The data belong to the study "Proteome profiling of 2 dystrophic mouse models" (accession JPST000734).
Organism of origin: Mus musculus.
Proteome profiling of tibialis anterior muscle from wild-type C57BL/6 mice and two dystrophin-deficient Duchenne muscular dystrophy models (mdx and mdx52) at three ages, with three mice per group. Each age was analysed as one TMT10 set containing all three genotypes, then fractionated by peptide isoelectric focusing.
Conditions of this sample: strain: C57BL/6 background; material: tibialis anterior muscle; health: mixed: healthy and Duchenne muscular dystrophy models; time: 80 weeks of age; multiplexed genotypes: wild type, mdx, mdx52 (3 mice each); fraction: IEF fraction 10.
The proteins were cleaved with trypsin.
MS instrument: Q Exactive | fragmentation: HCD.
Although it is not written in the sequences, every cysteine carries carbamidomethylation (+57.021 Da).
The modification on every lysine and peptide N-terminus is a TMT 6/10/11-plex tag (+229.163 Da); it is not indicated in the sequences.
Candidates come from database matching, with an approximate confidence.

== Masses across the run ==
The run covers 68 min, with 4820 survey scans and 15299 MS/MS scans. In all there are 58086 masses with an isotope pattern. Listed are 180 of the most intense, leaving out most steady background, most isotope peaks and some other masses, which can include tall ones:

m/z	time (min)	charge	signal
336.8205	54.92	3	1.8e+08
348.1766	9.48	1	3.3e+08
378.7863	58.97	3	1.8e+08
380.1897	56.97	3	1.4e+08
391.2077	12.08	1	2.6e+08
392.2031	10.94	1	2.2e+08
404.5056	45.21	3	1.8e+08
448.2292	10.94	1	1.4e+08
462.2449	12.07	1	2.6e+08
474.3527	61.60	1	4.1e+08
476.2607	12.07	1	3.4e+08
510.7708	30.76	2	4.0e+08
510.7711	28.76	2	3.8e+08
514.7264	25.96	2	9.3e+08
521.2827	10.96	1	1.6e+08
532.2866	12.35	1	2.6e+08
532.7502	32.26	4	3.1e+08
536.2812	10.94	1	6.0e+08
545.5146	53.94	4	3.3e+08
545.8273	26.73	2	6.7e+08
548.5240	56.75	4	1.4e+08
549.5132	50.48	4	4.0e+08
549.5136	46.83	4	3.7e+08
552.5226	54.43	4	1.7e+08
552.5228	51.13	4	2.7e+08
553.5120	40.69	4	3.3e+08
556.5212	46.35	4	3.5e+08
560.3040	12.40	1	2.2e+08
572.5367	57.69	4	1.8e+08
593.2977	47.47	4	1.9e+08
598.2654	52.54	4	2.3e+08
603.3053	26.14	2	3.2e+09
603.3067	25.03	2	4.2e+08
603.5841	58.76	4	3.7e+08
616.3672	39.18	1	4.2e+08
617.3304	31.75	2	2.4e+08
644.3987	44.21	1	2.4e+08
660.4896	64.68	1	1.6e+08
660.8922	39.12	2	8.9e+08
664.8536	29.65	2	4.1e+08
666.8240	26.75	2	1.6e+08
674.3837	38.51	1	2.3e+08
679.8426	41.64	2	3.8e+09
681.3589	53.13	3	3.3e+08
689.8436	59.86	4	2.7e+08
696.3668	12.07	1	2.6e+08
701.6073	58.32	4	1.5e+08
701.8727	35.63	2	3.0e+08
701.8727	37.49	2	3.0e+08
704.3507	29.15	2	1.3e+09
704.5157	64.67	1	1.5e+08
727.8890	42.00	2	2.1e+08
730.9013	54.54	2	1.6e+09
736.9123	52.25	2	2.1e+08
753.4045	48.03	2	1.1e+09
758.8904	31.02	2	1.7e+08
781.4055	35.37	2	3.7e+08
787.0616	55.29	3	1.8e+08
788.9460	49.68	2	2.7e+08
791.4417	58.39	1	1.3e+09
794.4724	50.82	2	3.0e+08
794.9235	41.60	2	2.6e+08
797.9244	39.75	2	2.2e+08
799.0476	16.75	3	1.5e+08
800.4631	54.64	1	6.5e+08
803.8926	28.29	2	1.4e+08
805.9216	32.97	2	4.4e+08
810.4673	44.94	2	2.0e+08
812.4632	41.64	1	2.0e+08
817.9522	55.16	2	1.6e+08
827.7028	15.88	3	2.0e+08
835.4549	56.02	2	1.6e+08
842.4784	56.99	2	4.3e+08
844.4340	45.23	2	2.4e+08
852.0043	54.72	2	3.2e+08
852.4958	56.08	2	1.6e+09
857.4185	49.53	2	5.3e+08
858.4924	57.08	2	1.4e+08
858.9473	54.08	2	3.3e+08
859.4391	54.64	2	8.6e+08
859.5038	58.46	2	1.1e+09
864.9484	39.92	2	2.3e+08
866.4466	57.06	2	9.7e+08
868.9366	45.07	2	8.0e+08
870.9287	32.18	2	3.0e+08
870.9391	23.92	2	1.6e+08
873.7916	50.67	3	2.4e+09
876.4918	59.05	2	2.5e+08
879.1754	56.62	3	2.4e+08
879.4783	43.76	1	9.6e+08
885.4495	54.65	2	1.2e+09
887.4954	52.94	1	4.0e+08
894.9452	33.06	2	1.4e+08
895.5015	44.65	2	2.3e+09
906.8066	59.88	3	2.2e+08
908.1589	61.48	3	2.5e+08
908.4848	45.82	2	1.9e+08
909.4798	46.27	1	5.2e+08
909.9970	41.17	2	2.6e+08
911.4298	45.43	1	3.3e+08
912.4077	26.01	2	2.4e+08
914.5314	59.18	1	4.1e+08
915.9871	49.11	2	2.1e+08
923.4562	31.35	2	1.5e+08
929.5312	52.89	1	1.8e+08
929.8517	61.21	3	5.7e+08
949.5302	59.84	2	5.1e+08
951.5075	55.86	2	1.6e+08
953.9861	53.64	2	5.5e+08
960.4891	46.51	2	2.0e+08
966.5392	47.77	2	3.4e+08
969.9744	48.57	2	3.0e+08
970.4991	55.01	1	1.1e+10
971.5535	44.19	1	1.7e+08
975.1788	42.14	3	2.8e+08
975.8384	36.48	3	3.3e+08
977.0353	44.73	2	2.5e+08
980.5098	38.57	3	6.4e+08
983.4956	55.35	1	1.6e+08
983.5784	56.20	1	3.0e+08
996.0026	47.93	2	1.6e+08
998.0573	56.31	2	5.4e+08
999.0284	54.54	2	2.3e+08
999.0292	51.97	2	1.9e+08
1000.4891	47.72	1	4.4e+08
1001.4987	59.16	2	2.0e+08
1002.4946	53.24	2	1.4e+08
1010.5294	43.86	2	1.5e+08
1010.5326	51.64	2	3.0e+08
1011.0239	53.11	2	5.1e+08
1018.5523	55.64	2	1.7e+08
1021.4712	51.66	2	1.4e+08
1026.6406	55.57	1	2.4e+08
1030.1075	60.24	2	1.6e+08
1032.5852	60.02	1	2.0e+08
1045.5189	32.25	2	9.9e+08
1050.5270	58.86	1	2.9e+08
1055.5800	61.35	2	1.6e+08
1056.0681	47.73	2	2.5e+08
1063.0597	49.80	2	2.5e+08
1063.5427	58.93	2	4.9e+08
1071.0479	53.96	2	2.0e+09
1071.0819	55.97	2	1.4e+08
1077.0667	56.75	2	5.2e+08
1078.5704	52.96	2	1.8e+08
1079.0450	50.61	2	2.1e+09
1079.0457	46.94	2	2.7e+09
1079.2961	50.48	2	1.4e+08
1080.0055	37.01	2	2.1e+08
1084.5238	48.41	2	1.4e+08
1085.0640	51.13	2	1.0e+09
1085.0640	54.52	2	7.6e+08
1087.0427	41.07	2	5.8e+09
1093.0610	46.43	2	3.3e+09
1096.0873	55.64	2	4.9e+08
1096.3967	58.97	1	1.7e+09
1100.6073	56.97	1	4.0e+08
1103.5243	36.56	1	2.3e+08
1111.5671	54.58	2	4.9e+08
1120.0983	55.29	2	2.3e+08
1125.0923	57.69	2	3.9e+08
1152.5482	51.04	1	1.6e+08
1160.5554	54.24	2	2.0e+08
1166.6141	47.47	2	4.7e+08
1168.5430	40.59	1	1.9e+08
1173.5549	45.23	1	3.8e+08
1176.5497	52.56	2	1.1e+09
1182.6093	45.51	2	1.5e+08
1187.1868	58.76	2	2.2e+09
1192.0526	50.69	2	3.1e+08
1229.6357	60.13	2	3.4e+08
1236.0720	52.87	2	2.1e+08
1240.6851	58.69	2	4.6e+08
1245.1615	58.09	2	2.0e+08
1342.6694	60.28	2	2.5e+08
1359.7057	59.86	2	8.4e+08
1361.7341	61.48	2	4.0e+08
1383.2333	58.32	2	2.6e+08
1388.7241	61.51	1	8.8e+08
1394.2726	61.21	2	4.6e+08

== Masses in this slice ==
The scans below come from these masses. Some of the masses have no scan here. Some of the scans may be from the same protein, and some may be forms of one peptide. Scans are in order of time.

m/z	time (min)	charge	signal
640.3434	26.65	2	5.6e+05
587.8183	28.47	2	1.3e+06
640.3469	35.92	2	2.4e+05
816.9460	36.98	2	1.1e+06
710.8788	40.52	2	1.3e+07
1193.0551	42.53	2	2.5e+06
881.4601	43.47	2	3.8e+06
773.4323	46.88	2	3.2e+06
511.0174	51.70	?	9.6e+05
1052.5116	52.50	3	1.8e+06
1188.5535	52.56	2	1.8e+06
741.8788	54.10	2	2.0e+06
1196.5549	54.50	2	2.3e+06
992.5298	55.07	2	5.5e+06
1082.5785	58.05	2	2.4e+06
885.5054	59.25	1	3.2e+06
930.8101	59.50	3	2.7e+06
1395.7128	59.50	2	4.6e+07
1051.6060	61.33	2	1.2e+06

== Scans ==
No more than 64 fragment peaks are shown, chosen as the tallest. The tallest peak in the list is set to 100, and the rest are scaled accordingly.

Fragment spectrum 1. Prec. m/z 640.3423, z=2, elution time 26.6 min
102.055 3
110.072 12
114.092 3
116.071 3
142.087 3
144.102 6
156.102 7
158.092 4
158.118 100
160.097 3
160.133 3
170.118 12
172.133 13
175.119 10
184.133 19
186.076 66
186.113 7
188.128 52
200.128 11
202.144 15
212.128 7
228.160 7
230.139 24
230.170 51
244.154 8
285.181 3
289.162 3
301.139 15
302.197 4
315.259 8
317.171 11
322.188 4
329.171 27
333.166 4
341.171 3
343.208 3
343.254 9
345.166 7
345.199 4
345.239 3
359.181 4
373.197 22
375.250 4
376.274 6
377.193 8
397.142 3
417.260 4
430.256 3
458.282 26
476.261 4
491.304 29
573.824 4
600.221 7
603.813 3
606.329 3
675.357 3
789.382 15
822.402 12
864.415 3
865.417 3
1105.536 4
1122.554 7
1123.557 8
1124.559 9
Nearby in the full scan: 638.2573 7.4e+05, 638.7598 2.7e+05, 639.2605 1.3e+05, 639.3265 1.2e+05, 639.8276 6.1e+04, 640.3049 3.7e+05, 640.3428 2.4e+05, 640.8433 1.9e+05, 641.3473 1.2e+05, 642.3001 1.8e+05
Peak identities:
* 376.27 = y1 +K
* 491.30 = y2 +D
* 606.33 = y3 +D
* 822.40 = y5 +ES
* 343.25 = b1 +L
* 458.28 = b2 +D
* 789.38 = b5 +ESD
* 675.36 = y4-H2O
* 315.26 = a1
* 102.06 = immonium E
* 230.17 = cleaved tag
ID: LDESDDK (90%)

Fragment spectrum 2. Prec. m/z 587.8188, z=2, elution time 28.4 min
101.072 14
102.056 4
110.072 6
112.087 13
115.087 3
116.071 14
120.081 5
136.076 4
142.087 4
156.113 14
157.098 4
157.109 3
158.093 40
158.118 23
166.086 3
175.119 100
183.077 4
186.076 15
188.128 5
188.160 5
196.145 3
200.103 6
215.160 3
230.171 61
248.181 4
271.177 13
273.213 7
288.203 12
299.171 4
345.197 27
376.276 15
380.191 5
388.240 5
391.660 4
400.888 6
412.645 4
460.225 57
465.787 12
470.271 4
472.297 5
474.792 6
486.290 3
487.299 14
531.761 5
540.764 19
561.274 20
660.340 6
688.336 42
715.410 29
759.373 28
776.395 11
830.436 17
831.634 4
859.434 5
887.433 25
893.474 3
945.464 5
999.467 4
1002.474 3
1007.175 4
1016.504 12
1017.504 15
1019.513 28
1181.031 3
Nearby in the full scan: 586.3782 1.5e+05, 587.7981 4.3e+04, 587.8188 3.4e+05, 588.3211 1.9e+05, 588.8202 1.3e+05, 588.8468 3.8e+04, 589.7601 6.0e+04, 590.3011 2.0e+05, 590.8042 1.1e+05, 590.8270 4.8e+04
Peak identities:
* 175.12 = y1 +R
* 288.20 = y2 +L
* 487.30 = y4 +AQ
* 715.41 = y6 +EV
* 830.44 = y7 +D
* 345.20 = b1 +D
* 460.23 = b2 +D
* 688.34 = b4 +EV
* 759.37 = b5 +A
* 887.43 = b6 +Q
* 157.11 = y1-H2O
* 158.09 = y1-NH3
* 271.18 = y2-NH3
* 470.27 = y4-NH3
* 561.27 = a3
* 660.34 = a4
* 859.43 = a6
* 200.10 = int. AQ
* 299.17 = int. VAQ
* 101.07 = immonium Q
* 102.06 = immonium E
* 112.09 = immonium R-NH3
* 230.17 = cleaved tag
ID: DDEVAQLR (99%)

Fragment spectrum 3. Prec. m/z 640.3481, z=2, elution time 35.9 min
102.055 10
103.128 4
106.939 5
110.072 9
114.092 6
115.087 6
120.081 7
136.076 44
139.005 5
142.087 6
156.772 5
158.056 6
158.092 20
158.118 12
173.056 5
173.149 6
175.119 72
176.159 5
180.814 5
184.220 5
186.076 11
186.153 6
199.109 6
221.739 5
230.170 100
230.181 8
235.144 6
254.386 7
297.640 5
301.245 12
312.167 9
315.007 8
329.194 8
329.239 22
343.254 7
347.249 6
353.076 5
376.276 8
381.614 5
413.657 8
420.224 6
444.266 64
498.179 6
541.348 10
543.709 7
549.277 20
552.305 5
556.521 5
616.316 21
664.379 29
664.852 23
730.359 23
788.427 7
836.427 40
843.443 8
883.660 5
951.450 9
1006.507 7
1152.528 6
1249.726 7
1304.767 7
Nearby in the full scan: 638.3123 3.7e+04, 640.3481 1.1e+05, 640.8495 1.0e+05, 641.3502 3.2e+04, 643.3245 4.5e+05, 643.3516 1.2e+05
Peak identities:
* 175.12 = y1 +R
* 664.38 = y5
* 836.43 = y7 +GD
* 951.45 = y8 +D
* 329.24 = b1 +V
* 444.27 = b2 +D
* 616.32 = b4 +GD
* 730.36 = b5 +N
* 843.44 = b6 +I
* 1006.51 = b7 +Y
* 158.09 = y1-NH3
* 420.22 = y3-NH3
* 301.25 = a1
* 173.06 = int. DG
* 136.08 = immonium Y
* 230.17 = cleaved tag
ID: VDGDNIYVR (99%)

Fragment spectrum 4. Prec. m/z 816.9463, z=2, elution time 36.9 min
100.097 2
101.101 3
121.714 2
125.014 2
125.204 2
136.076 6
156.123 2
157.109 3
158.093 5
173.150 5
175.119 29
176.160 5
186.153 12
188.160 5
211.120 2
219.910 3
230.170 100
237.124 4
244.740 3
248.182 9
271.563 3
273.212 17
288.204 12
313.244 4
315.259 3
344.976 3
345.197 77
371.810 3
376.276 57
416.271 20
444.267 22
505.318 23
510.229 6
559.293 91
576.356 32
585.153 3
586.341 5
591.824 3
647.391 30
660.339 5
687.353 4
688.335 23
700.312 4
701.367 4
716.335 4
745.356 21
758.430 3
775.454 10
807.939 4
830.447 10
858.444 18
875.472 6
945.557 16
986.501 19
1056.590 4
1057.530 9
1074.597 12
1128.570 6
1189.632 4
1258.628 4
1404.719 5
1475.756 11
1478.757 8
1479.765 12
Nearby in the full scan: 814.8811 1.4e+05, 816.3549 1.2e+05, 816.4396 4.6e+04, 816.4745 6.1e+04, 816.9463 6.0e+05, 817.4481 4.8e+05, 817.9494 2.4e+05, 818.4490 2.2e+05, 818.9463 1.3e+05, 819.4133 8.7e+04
Peak identities:
* 376.28 = y1 +K
* 505.32 = y2 +E
* 576.36 = y3 +A
* 647.39 = y4 +A
* 775.45 = y5 +Q
* 945.56 = y7 +GL
* 1074.60 = y8 +E
* 1189.63 = y9 +D
* 345.20 = b1 +D
* 444.27 = b2 +V
* 559.29 = b3 +D
* 688.34 = b4 +E
* 745.36 = b5 +G
* 858.44 = b6 +L
* 986.50 = b7 +Q
* 1057.53 = b8 +A
* 1128.57 = b9 +A
* 758.43 = y5-NH3
* 1056.59 = y8-H2O
* 416.27 = a2
* 660.34 = a4
* 830.45 = a6
* 807.94 = precursor-H2O^2
* 230.17 = cleaved tag
ID: DVDEGLQAAEK (99%)

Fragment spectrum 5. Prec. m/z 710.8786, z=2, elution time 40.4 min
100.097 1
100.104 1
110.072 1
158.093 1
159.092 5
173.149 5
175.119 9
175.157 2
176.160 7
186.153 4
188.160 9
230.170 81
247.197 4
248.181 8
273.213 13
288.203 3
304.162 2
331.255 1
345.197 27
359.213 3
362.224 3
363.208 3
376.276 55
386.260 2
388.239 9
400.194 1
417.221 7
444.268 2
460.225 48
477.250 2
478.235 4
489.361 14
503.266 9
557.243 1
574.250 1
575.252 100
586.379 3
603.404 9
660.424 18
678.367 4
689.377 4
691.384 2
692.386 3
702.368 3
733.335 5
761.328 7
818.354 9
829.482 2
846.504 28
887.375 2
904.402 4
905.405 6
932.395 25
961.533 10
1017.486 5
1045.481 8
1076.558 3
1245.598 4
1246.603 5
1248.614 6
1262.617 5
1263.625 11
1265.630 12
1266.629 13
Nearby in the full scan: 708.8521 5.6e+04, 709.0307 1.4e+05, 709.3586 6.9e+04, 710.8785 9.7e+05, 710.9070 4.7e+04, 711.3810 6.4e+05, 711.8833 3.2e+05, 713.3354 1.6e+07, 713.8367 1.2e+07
Peak identities:
* 376.28 = y1 +K
* 489.36 = y2 +I
* 603.40 = y3 +N
* 660.42 = y4 +G
* 846.50 = y5 +W
* 961.53 = y6 +D
* 1076.56 = y7 +D
* 345.20 = b1 +D
* 460.23 = b2 +D
* 575.25 = b3 +D
* 761.33 = b4 +W
* 818.35 = b5 +G
* 932.40 = b6 +N
* 1045.48 = b7 +I
* 586.38 = y3-NH3
* 829.48 = y5-NH3
* 557.24 = b3-H2O
* 733.34 = a4
* 904.40 = a6
* 1017.49 = a7
* 702.37 = precursor-NH3^2
* 159.09 = immonium W
* 230.17 = cleaved tag
ID: DDDWGNIK (99%)

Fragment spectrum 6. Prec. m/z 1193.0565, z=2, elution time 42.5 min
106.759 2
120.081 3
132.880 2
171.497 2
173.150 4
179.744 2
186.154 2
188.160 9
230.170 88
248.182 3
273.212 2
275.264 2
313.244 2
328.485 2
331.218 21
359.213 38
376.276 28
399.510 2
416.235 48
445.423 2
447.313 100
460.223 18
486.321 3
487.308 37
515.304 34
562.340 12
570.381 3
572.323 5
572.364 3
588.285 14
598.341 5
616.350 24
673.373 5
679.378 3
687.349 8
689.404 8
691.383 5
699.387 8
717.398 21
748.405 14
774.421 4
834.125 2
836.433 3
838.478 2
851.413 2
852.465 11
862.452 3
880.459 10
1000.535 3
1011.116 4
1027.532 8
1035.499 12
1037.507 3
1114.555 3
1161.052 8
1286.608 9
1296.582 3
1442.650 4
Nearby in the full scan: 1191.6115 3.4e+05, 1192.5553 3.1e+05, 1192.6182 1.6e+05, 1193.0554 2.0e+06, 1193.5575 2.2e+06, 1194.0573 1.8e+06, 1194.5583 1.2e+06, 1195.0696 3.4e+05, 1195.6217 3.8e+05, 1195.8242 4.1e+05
Peak identities:
* 376.28 = y1 +K
* 447.31 = y2 +A
* 562.34 = y3 +D
* 691.38 = y4 +E
* 359.21 = b1 +E
* 416.24 = b2 +G
* 515.30 = b3 +V
* 616.35 = b4 +T
* 717.40 = b5 +T
* 880.46 = b6 +Y
* 1027.53 = b7 +F
* 1114.56 = b8 +S
* 1286.61 = b10 +GD
* 673.37 = y4-H2O
* 774.42 = y5-CH4SO
* 1035.50 = y7-CH4SO
* 598.34 = b4-H2O
* 699.39 = b5-H2O
* 862.45 = b6-H2O
* 331.22 = a1
* 487.31 = a3
* 689.40 = a5
* 852.47 = a6
* 1161.05 = precursor-CH4SO^2
* 120.08 = immonium F
* 230.17 = cleaved tag
ID: EGVTTYFSGDCTM(ox)EDAK (99%)

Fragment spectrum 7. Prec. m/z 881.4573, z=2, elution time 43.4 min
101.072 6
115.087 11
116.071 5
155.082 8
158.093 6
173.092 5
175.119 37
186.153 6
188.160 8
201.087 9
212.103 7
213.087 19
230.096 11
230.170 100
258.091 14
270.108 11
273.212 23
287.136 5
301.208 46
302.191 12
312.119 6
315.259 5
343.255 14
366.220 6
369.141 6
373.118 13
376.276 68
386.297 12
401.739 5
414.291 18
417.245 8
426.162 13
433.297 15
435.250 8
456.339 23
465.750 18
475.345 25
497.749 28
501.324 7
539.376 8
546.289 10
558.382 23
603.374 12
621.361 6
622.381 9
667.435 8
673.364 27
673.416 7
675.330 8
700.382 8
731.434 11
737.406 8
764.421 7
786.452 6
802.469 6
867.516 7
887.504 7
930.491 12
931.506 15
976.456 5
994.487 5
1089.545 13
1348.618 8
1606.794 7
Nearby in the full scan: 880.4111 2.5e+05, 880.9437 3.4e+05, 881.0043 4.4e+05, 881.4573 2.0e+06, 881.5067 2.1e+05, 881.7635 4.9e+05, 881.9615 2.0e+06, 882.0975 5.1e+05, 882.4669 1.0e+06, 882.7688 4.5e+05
Peak identities:
* 175.12 = y1 +R
* 417.25 = y3 +LE
* 546.29 = y4 +E
* 675.33 = y5 +E
* 976.46 = y8 +TAE
* 1089.55 = y9 +L
* 1348.62 = y12 +SGD
* 301.21 = b1 +A
* 414.29 = b2 +I
* 501.32 = b3 +S
* 673.36 = b5 +GD
* 786.45 = b6 +L
* 887.50 = b7 +T
* 158.09 = y1-NH3
* 287.14 = y2-NH3
* 273.21 = a1
* 386.30 = a2
* 230.17 = cleaved tag
ID: AISGDLTAEEELER (99%)

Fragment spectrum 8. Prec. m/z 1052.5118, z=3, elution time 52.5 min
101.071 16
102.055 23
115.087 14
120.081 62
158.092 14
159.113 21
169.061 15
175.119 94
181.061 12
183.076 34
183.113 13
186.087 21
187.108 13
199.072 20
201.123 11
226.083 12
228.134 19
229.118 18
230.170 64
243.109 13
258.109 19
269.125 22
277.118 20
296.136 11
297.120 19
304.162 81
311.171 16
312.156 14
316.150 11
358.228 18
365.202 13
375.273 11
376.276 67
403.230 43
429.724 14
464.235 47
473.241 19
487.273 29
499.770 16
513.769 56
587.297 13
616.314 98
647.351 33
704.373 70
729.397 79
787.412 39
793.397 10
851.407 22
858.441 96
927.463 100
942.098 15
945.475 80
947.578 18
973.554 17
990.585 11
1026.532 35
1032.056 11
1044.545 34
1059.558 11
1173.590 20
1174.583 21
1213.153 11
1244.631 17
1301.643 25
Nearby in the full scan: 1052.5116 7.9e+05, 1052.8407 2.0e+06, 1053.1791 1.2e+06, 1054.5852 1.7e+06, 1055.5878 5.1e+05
Peak identities:
* 175.12 = y1 +R
* 304.16 = y2 +E
* 403.23 = y3 +V
* 647.35 = y5 +PF
* 704.37 = y6 +G
* 851.41 = y7 +M(ox)
* 358.23 = b1 +Q
* 487.27 = b2 +E
* 616.31 = b3 +E
* 729.40 = b4 +L
* 858.44 = b5 +E
* 945.48 = b6 +S
* 1044.55 = b7 +V
* 1173.59 = b8 +E
* 1244.63 = b9 +A
* 1301.64 = b10 +G
* 158.09 = y1-NH3
* 787.41 = y7-CH4SO
* 927.46 = b6-H2O
* 1026.53 = b7-H2O
* 159.11 = int. SV-CO
* 186.09 = int. QG
* 187.11 = int. SV
* 201.12 = int. VE-CO
* 228.13 = int. VQ
* 229.12 = int. VE
* 243.11 = int. QGG
* 258.11 = int. EAG
* 277.12 = int. FE
* 316.15 = int. ESV
* 473.24 = int. PFVE
* 101.07 = immonium Q
* 102.06 = immonium E
* 120.08 = immonium F
* 230.17 = cleaved tag
* 1174.58 = b8+i
ID: QEELESVEAGVQGGAFEGTR(cit)M(ox)GPFVER (55%); alternatively QEELESVEAGVQ(deam)GGAFEGTRM(ox)GPFVER (30%); alternatively something else (15%)
The site of the modification is ambiguous.

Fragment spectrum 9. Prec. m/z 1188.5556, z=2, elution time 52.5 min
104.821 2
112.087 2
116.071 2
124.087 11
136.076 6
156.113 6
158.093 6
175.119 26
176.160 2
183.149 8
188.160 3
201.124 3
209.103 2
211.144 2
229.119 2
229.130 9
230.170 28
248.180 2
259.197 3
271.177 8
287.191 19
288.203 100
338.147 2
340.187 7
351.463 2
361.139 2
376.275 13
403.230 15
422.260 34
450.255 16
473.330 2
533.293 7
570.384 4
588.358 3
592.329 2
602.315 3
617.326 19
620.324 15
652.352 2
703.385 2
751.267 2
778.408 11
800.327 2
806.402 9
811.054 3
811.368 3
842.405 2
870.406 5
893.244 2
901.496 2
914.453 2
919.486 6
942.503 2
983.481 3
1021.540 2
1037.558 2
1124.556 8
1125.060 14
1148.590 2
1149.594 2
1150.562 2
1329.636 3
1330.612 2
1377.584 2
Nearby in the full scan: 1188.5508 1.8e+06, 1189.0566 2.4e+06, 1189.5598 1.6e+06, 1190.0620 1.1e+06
Peak identities:
* 175.12 = y1 +R
* 288.20 = y2 +L
* 403.23 = y3 +D
* 617.33 = y5 +VD
* 287.19 = b1 +G
* 450.26 = b2 +Y
* 870.41 = b5 +M(ox)SW
* 983.48 = b6 +I
* 158.09 = y1-NH3
* 271.18 = y2-NH3
* 914.45 = y8-CH4SO
* 1329.64 = y12-CH4SO
* 533.29 = b3-CH4SO
* 620.32 = b4-CH4SO
* 806.40 = b5-CH4SO
* 919.49 = b6-CH4SO
* 1148.59 = b8-CH4SO
* 259.20 = a1
* 422.26 = a2
* 842.41 = a5
* 201.12 = int. EV-CO
* 229.12 = int. EV
* 112.09 = immonium R-NH3
* 136.08 = immonium Y
* 230.17 = cleaved tag
* 1149.59 = b8-CH4SO+i
ID: GYM(ox)SWITQGEVM(ox)DVDDLR (90%)

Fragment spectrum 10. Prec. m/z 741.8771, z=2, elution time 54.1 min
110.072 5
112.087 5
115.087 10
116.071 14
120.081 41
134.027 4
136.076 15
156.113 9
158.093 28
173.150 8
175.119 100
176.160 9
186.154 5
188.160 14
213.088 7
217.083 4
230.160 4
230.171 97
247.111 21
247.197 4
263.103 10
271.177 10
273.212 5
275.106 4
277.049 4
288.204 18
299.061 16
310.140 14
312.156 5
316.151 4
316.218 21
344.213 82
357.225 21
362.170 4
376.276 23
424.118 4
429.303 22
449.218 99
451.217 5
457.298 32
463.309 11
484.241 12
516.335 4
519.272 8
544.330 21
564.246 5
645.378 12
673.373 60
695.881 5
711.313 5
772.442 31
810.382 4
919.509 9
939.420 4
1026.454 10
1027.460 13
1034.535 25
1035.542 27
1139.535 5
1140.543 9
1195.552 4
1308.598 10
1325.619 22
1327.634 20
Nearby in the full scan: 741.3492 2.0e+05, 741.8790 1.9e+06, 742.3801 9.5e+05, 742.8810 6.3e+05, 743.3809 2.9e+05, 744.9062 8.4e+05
Peak identities: -
ID: no peptide assigned

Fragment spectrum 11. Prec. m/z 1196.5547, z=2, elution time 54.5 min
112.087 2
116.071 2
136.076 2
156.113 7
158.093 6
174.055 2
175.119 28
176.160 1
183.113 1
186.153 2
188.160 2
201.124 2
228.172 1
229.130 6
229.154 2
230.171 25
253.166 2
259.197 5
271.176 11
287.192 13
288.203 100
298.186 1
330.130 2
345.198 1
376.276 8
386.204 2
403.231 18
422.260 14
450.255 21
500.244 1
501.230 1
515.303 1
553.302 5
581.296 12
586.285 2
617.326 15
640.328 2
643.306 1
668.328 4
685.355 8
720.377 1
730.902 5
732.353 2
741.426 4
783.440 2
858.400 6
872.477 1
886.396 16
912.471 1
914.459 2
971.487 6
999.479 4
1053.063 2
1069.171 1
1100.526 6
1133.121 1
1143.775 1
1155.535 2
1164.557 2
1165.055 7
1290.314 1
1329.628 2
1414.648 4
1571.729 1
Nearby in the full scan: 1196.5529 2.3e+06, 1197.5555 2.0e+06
Compared with scan 9, this peptide measures about 16.00 Da heavier. Recurring here: scan 9's b1, b2, y1, y2, y3 and y5. Moved by the same mass: scan 9's b5 to 886.40, b6 to 999.48.
Peak identities:
* 175.12 = y1 +R
* 288.20 = y2 +L
* 403.23 = y3 +D
* 617.33 = y5 +VD
* 732.35 = y6 +D
* 287.19 = b1 +G
* 450.26 = b2 +Y
* 581.30 = b3 +M
* 668.33 = b4 +S
* 886.40 = b5 +W(diox)
* 999.48 = b6 +I
* 1100.53 = b7 +T
* 1414.65 = b10 +QGE
* 158.09 = y1-NH3
* 271.18 = y2-NH3
* 386.20 = y3-NH3
* 500.24 = y4-H2O
* 501.23 = y4-NH3
* 914.46 = y8-CH4SO
* 1329.63 = y12-CH4SO
* 259.20 = a1
* 422.26 = a2
* 553.30 = a3
* 858.40 = a5
* 971.49 = a6
* 1164.56 = precursor-CH4SO^2
* 330.13 = int. DVD
* 112.09 = immonium R-NH3
* 136.08 = immonium Y
* 230.17 = cleaved tag
ID: GYMSW(diox)ITQGEVM(ox)DVDDLR (90%)

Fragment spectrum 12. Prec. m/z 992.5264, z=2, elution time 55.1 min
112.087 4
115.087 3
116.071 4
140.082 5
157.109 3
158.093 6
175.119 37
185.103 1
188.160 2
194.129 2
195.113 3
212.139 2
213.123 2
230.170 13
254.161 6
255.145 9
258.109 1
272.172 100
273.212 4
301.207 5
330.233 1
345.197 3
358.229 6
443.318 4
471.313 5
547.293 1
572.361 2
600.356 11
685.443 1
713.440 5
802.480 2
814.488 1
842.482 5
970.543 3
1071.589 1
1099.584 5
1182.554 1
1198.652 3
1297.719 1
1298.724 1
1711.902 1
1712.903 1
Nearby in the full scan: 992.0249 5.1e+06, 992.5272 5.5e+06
Peak identities:
* 175.12 = y1 +R
* 272.17 = y2 +P
* 301.21 = b1 +A
* 358.23 = b2 +G
* 471.31 = b3 +L
* 600.36 = b4 +E
* 713.44 = b5 +L
* 842.48 = b6 +E
* 970.54 = b7 +Q
* 1099.58 = b8 +E
* 1198.65 = b9 +V
* 1297.72 = b10 +V
* 1711.90 = b14
* 157.11 = y1-H2O
* 158.09 = y1-NH3
* 254.16 = y2-H2O
* 255.15 = y2-NH3
* 273.21 = a1
* 330.23 = a2
* 443.32 = a3
* 572.36 = a4
* 685.44 = a5
* 814.49 = a6
* 1071.59 = a8
* 258.11 = int. EQ
* 112.09 = immonium R-NH3
* 230.17 = cleaved tag
* 1298.72 = b10+i
* 1712.90 = b14+i
ID: AGLELEQEVVGLEDPR isolated at M+1 (45%); alternatively something else (55%)

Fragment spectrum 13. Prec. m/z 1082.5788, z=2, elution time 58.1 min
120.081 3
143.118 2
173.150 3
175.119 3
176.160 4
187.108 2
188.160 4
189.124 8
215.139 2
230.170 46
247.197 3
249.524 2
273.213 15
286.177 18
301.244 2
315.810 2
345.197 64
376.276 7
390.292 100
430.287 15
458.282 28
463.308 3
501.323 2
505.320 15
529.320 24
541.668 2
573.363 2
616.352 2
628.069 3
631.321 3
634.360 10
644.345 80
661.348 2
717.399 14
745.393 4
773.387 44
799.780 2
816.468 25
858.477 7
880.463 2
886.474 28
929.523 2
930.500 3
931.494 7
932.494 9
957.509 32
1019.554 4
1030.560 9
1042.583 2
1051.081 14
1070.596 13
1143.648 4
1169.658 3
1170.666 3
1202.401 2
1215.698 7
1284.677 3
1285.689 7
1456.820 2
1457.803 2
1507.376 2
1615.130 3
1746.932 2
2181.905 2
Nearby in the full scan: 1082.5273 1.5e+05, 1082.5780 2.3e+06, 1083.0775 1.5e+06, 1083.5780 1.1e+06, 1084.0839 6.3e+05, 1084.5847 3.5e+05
Peak identities: -
ID: no peptide assigned

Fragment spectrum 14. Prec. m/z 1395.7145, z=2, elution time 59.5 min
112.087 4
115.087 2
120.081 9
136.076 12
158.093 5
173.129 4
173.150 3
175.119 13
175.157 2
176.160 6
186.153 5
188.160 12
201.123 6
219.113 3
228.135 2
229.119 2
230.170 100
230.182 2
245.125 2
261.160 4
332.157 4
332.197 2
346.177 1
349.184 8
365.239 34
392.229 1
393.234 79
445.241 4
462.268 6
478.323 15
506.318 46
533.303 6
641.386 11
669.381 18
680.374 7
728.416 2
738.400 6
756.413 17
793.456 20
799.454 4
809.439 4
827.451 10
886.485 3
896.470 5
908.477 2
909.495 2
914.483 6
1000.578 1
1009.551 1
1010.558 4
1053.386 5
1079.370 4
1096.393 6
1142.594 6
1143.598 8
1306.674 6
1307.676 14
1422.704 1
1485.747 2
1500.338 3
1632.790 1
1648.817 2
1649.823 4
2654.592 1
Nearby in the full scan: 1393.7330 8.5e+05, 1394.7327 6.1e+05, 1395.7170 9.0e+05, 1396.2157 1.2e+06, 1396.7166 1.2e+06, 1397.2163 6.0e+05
Peak identities:
* 175.12 = y1 +R
* 349.18 = y3 +SS
* 462.27 = y4 +L
* 533.30 = y5 +A
* 680.37 = y6 +F
* 793.46 = y7 +I
* 908.48 = y8 +D
* 1306.67 = y12
* 1648.82 = y15 +LND
* 393.23 = b1 +Y
* 506.32 = b2 +L
* 669.38 = b3 +Y
* 756.41 = b4 +S
* 827.45 = b5 +A
* 914.48 = b6 +S
* 1142.59 = b8 +ID
* 158.09 = y1-NH3
* 245.13 = y2-NH3
* 332.16 = y3-NH3
* 445.24 = y4-NH3
* 738.40 = b4-H2O
* 809.44 = b5-H2O
* 896.47 = b6-H2O
* 1009.55 = b7-H2O
* 365.24 = a1
* 478.32 = a2
* 641.39 = a3
* 728.42 = a4
* 799.45 = a5
* 886.49 = a6
* 173.13 = int. SI-CO
* 201.12 = int. SI
* 219.11 = int. FA
* 228.14 = int. LN
* 229.12 = int. ID
* 261.16 = int. IF
* 332.20 = int. IFA
* 112.09 = immonium R-NH3
* 120.08 = immonium F
* 136.08 = immonium Y
* 230.17 = cleaved tag
* 1143.60 = b8+i
ID: YLYSASIDLNDGNVQDIFALSSR (99%)

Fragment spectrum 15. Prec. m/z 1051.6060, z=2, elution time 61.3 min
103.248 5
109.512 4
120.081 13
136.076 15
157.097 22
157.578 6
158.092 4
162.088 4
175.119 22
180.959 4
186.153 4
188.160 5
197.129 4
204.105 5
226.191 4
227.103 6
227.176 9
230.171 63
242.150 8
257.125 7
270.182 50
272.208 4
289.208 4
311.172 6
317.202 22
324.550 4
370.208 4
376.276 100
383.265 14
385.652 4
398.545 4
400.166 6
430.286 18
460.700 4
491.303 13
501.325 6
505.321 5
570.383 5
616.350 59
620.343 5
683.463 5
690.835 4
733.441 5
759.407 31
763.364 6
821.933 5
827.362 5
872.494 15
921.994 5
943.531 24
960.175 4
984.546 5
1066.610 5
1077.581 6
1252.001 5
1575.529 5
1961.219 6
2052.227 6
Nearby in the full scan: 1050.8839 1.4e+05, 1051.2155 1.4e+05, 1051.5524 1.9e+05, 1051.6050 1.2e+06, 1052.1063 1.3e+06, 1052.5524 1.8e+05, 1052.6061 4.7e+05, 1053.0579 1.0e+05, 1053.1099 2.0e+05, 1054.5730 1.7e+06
Peak identities:
* 376.28 = y1 +K
* 491.30 = y2 +D
* 620.34 = y3 +E
* 317.20 = b1 +S
* 430.29 = b2 +L
* 501.33 = b3 +A
* 616.35 = b4 +D
* 759.41 = b5 +E(me)
* 872.49 = b6 +L
* 943.53 = b7 +A
* 289.21 = a1
* 230.17 = cleaved tag
ID: SLADE(me)LALVDVLEDK (90%)

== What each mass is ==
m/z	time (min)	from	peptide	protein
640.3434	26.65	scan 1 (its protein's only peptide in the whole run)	LDESDDK	Ppfia2 (rests on one peptide)
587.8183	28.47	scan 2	DDEVAQLR	Ldhb
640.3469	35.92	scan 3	VDGDNIYVR	Epb41l2
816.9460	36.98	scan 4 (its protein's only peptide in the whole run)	DVDEGLQAAEK	Acacb (rests on one peptide)
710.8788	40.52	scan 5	DDDWGNIK	Usp14
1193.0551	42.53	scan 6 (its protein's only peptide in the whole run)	EGVTTYFSGDCTM(ox)EDAK	Dpp3 (rests on one peptide)
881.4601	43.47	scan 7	AISGDLTAEEELER	Cacna1s
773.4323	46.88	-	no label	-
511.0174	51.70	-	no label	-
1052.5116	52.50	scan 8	QEELESVEAGVQGGAFEGTR(cit)M(ox)GPFVER (site uncertain)	Ehd2
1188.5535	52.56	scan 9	GYM(ox)SWITQGEVM(ox)DVDDLR	Cacna1s
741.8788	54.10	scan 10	no label	-
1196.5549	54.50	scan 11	GYMSW(diox)ITQGEVM(ox)DVDDLR	Cacna1s
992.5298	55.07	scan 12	AGLELEQEVVGLEDPR isolated at M+1 (only a guess)	Nes, if the peptide is right
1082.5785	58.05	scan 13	no label	-
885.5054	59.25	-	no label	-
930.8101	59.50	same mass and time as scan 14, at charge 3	YLYSASIDLNDGNVQDIFALSSR	Klhl41
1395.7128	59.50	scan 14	YLYSASIDLNDGNVQDIFALSSR	Klhl41
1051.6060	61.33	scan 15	SLADE(me)LALVDVLEDK	Ldhb

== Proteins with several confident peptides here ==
- Scans 2 and 15: 2 peptides of L-lactate dehydrogenase B chain (Ldhb, P16125). These scans cover residues 44-58 and 311-318 of its 334 residues.
- Scans 7, 9 and 11: 2 peptides of Voltage-dependent L-type calcium channel subunit alpha-1S (Cacna1s, Q02789). These scans cover residues 365-382 and 1573-1586 of its 1852 residues.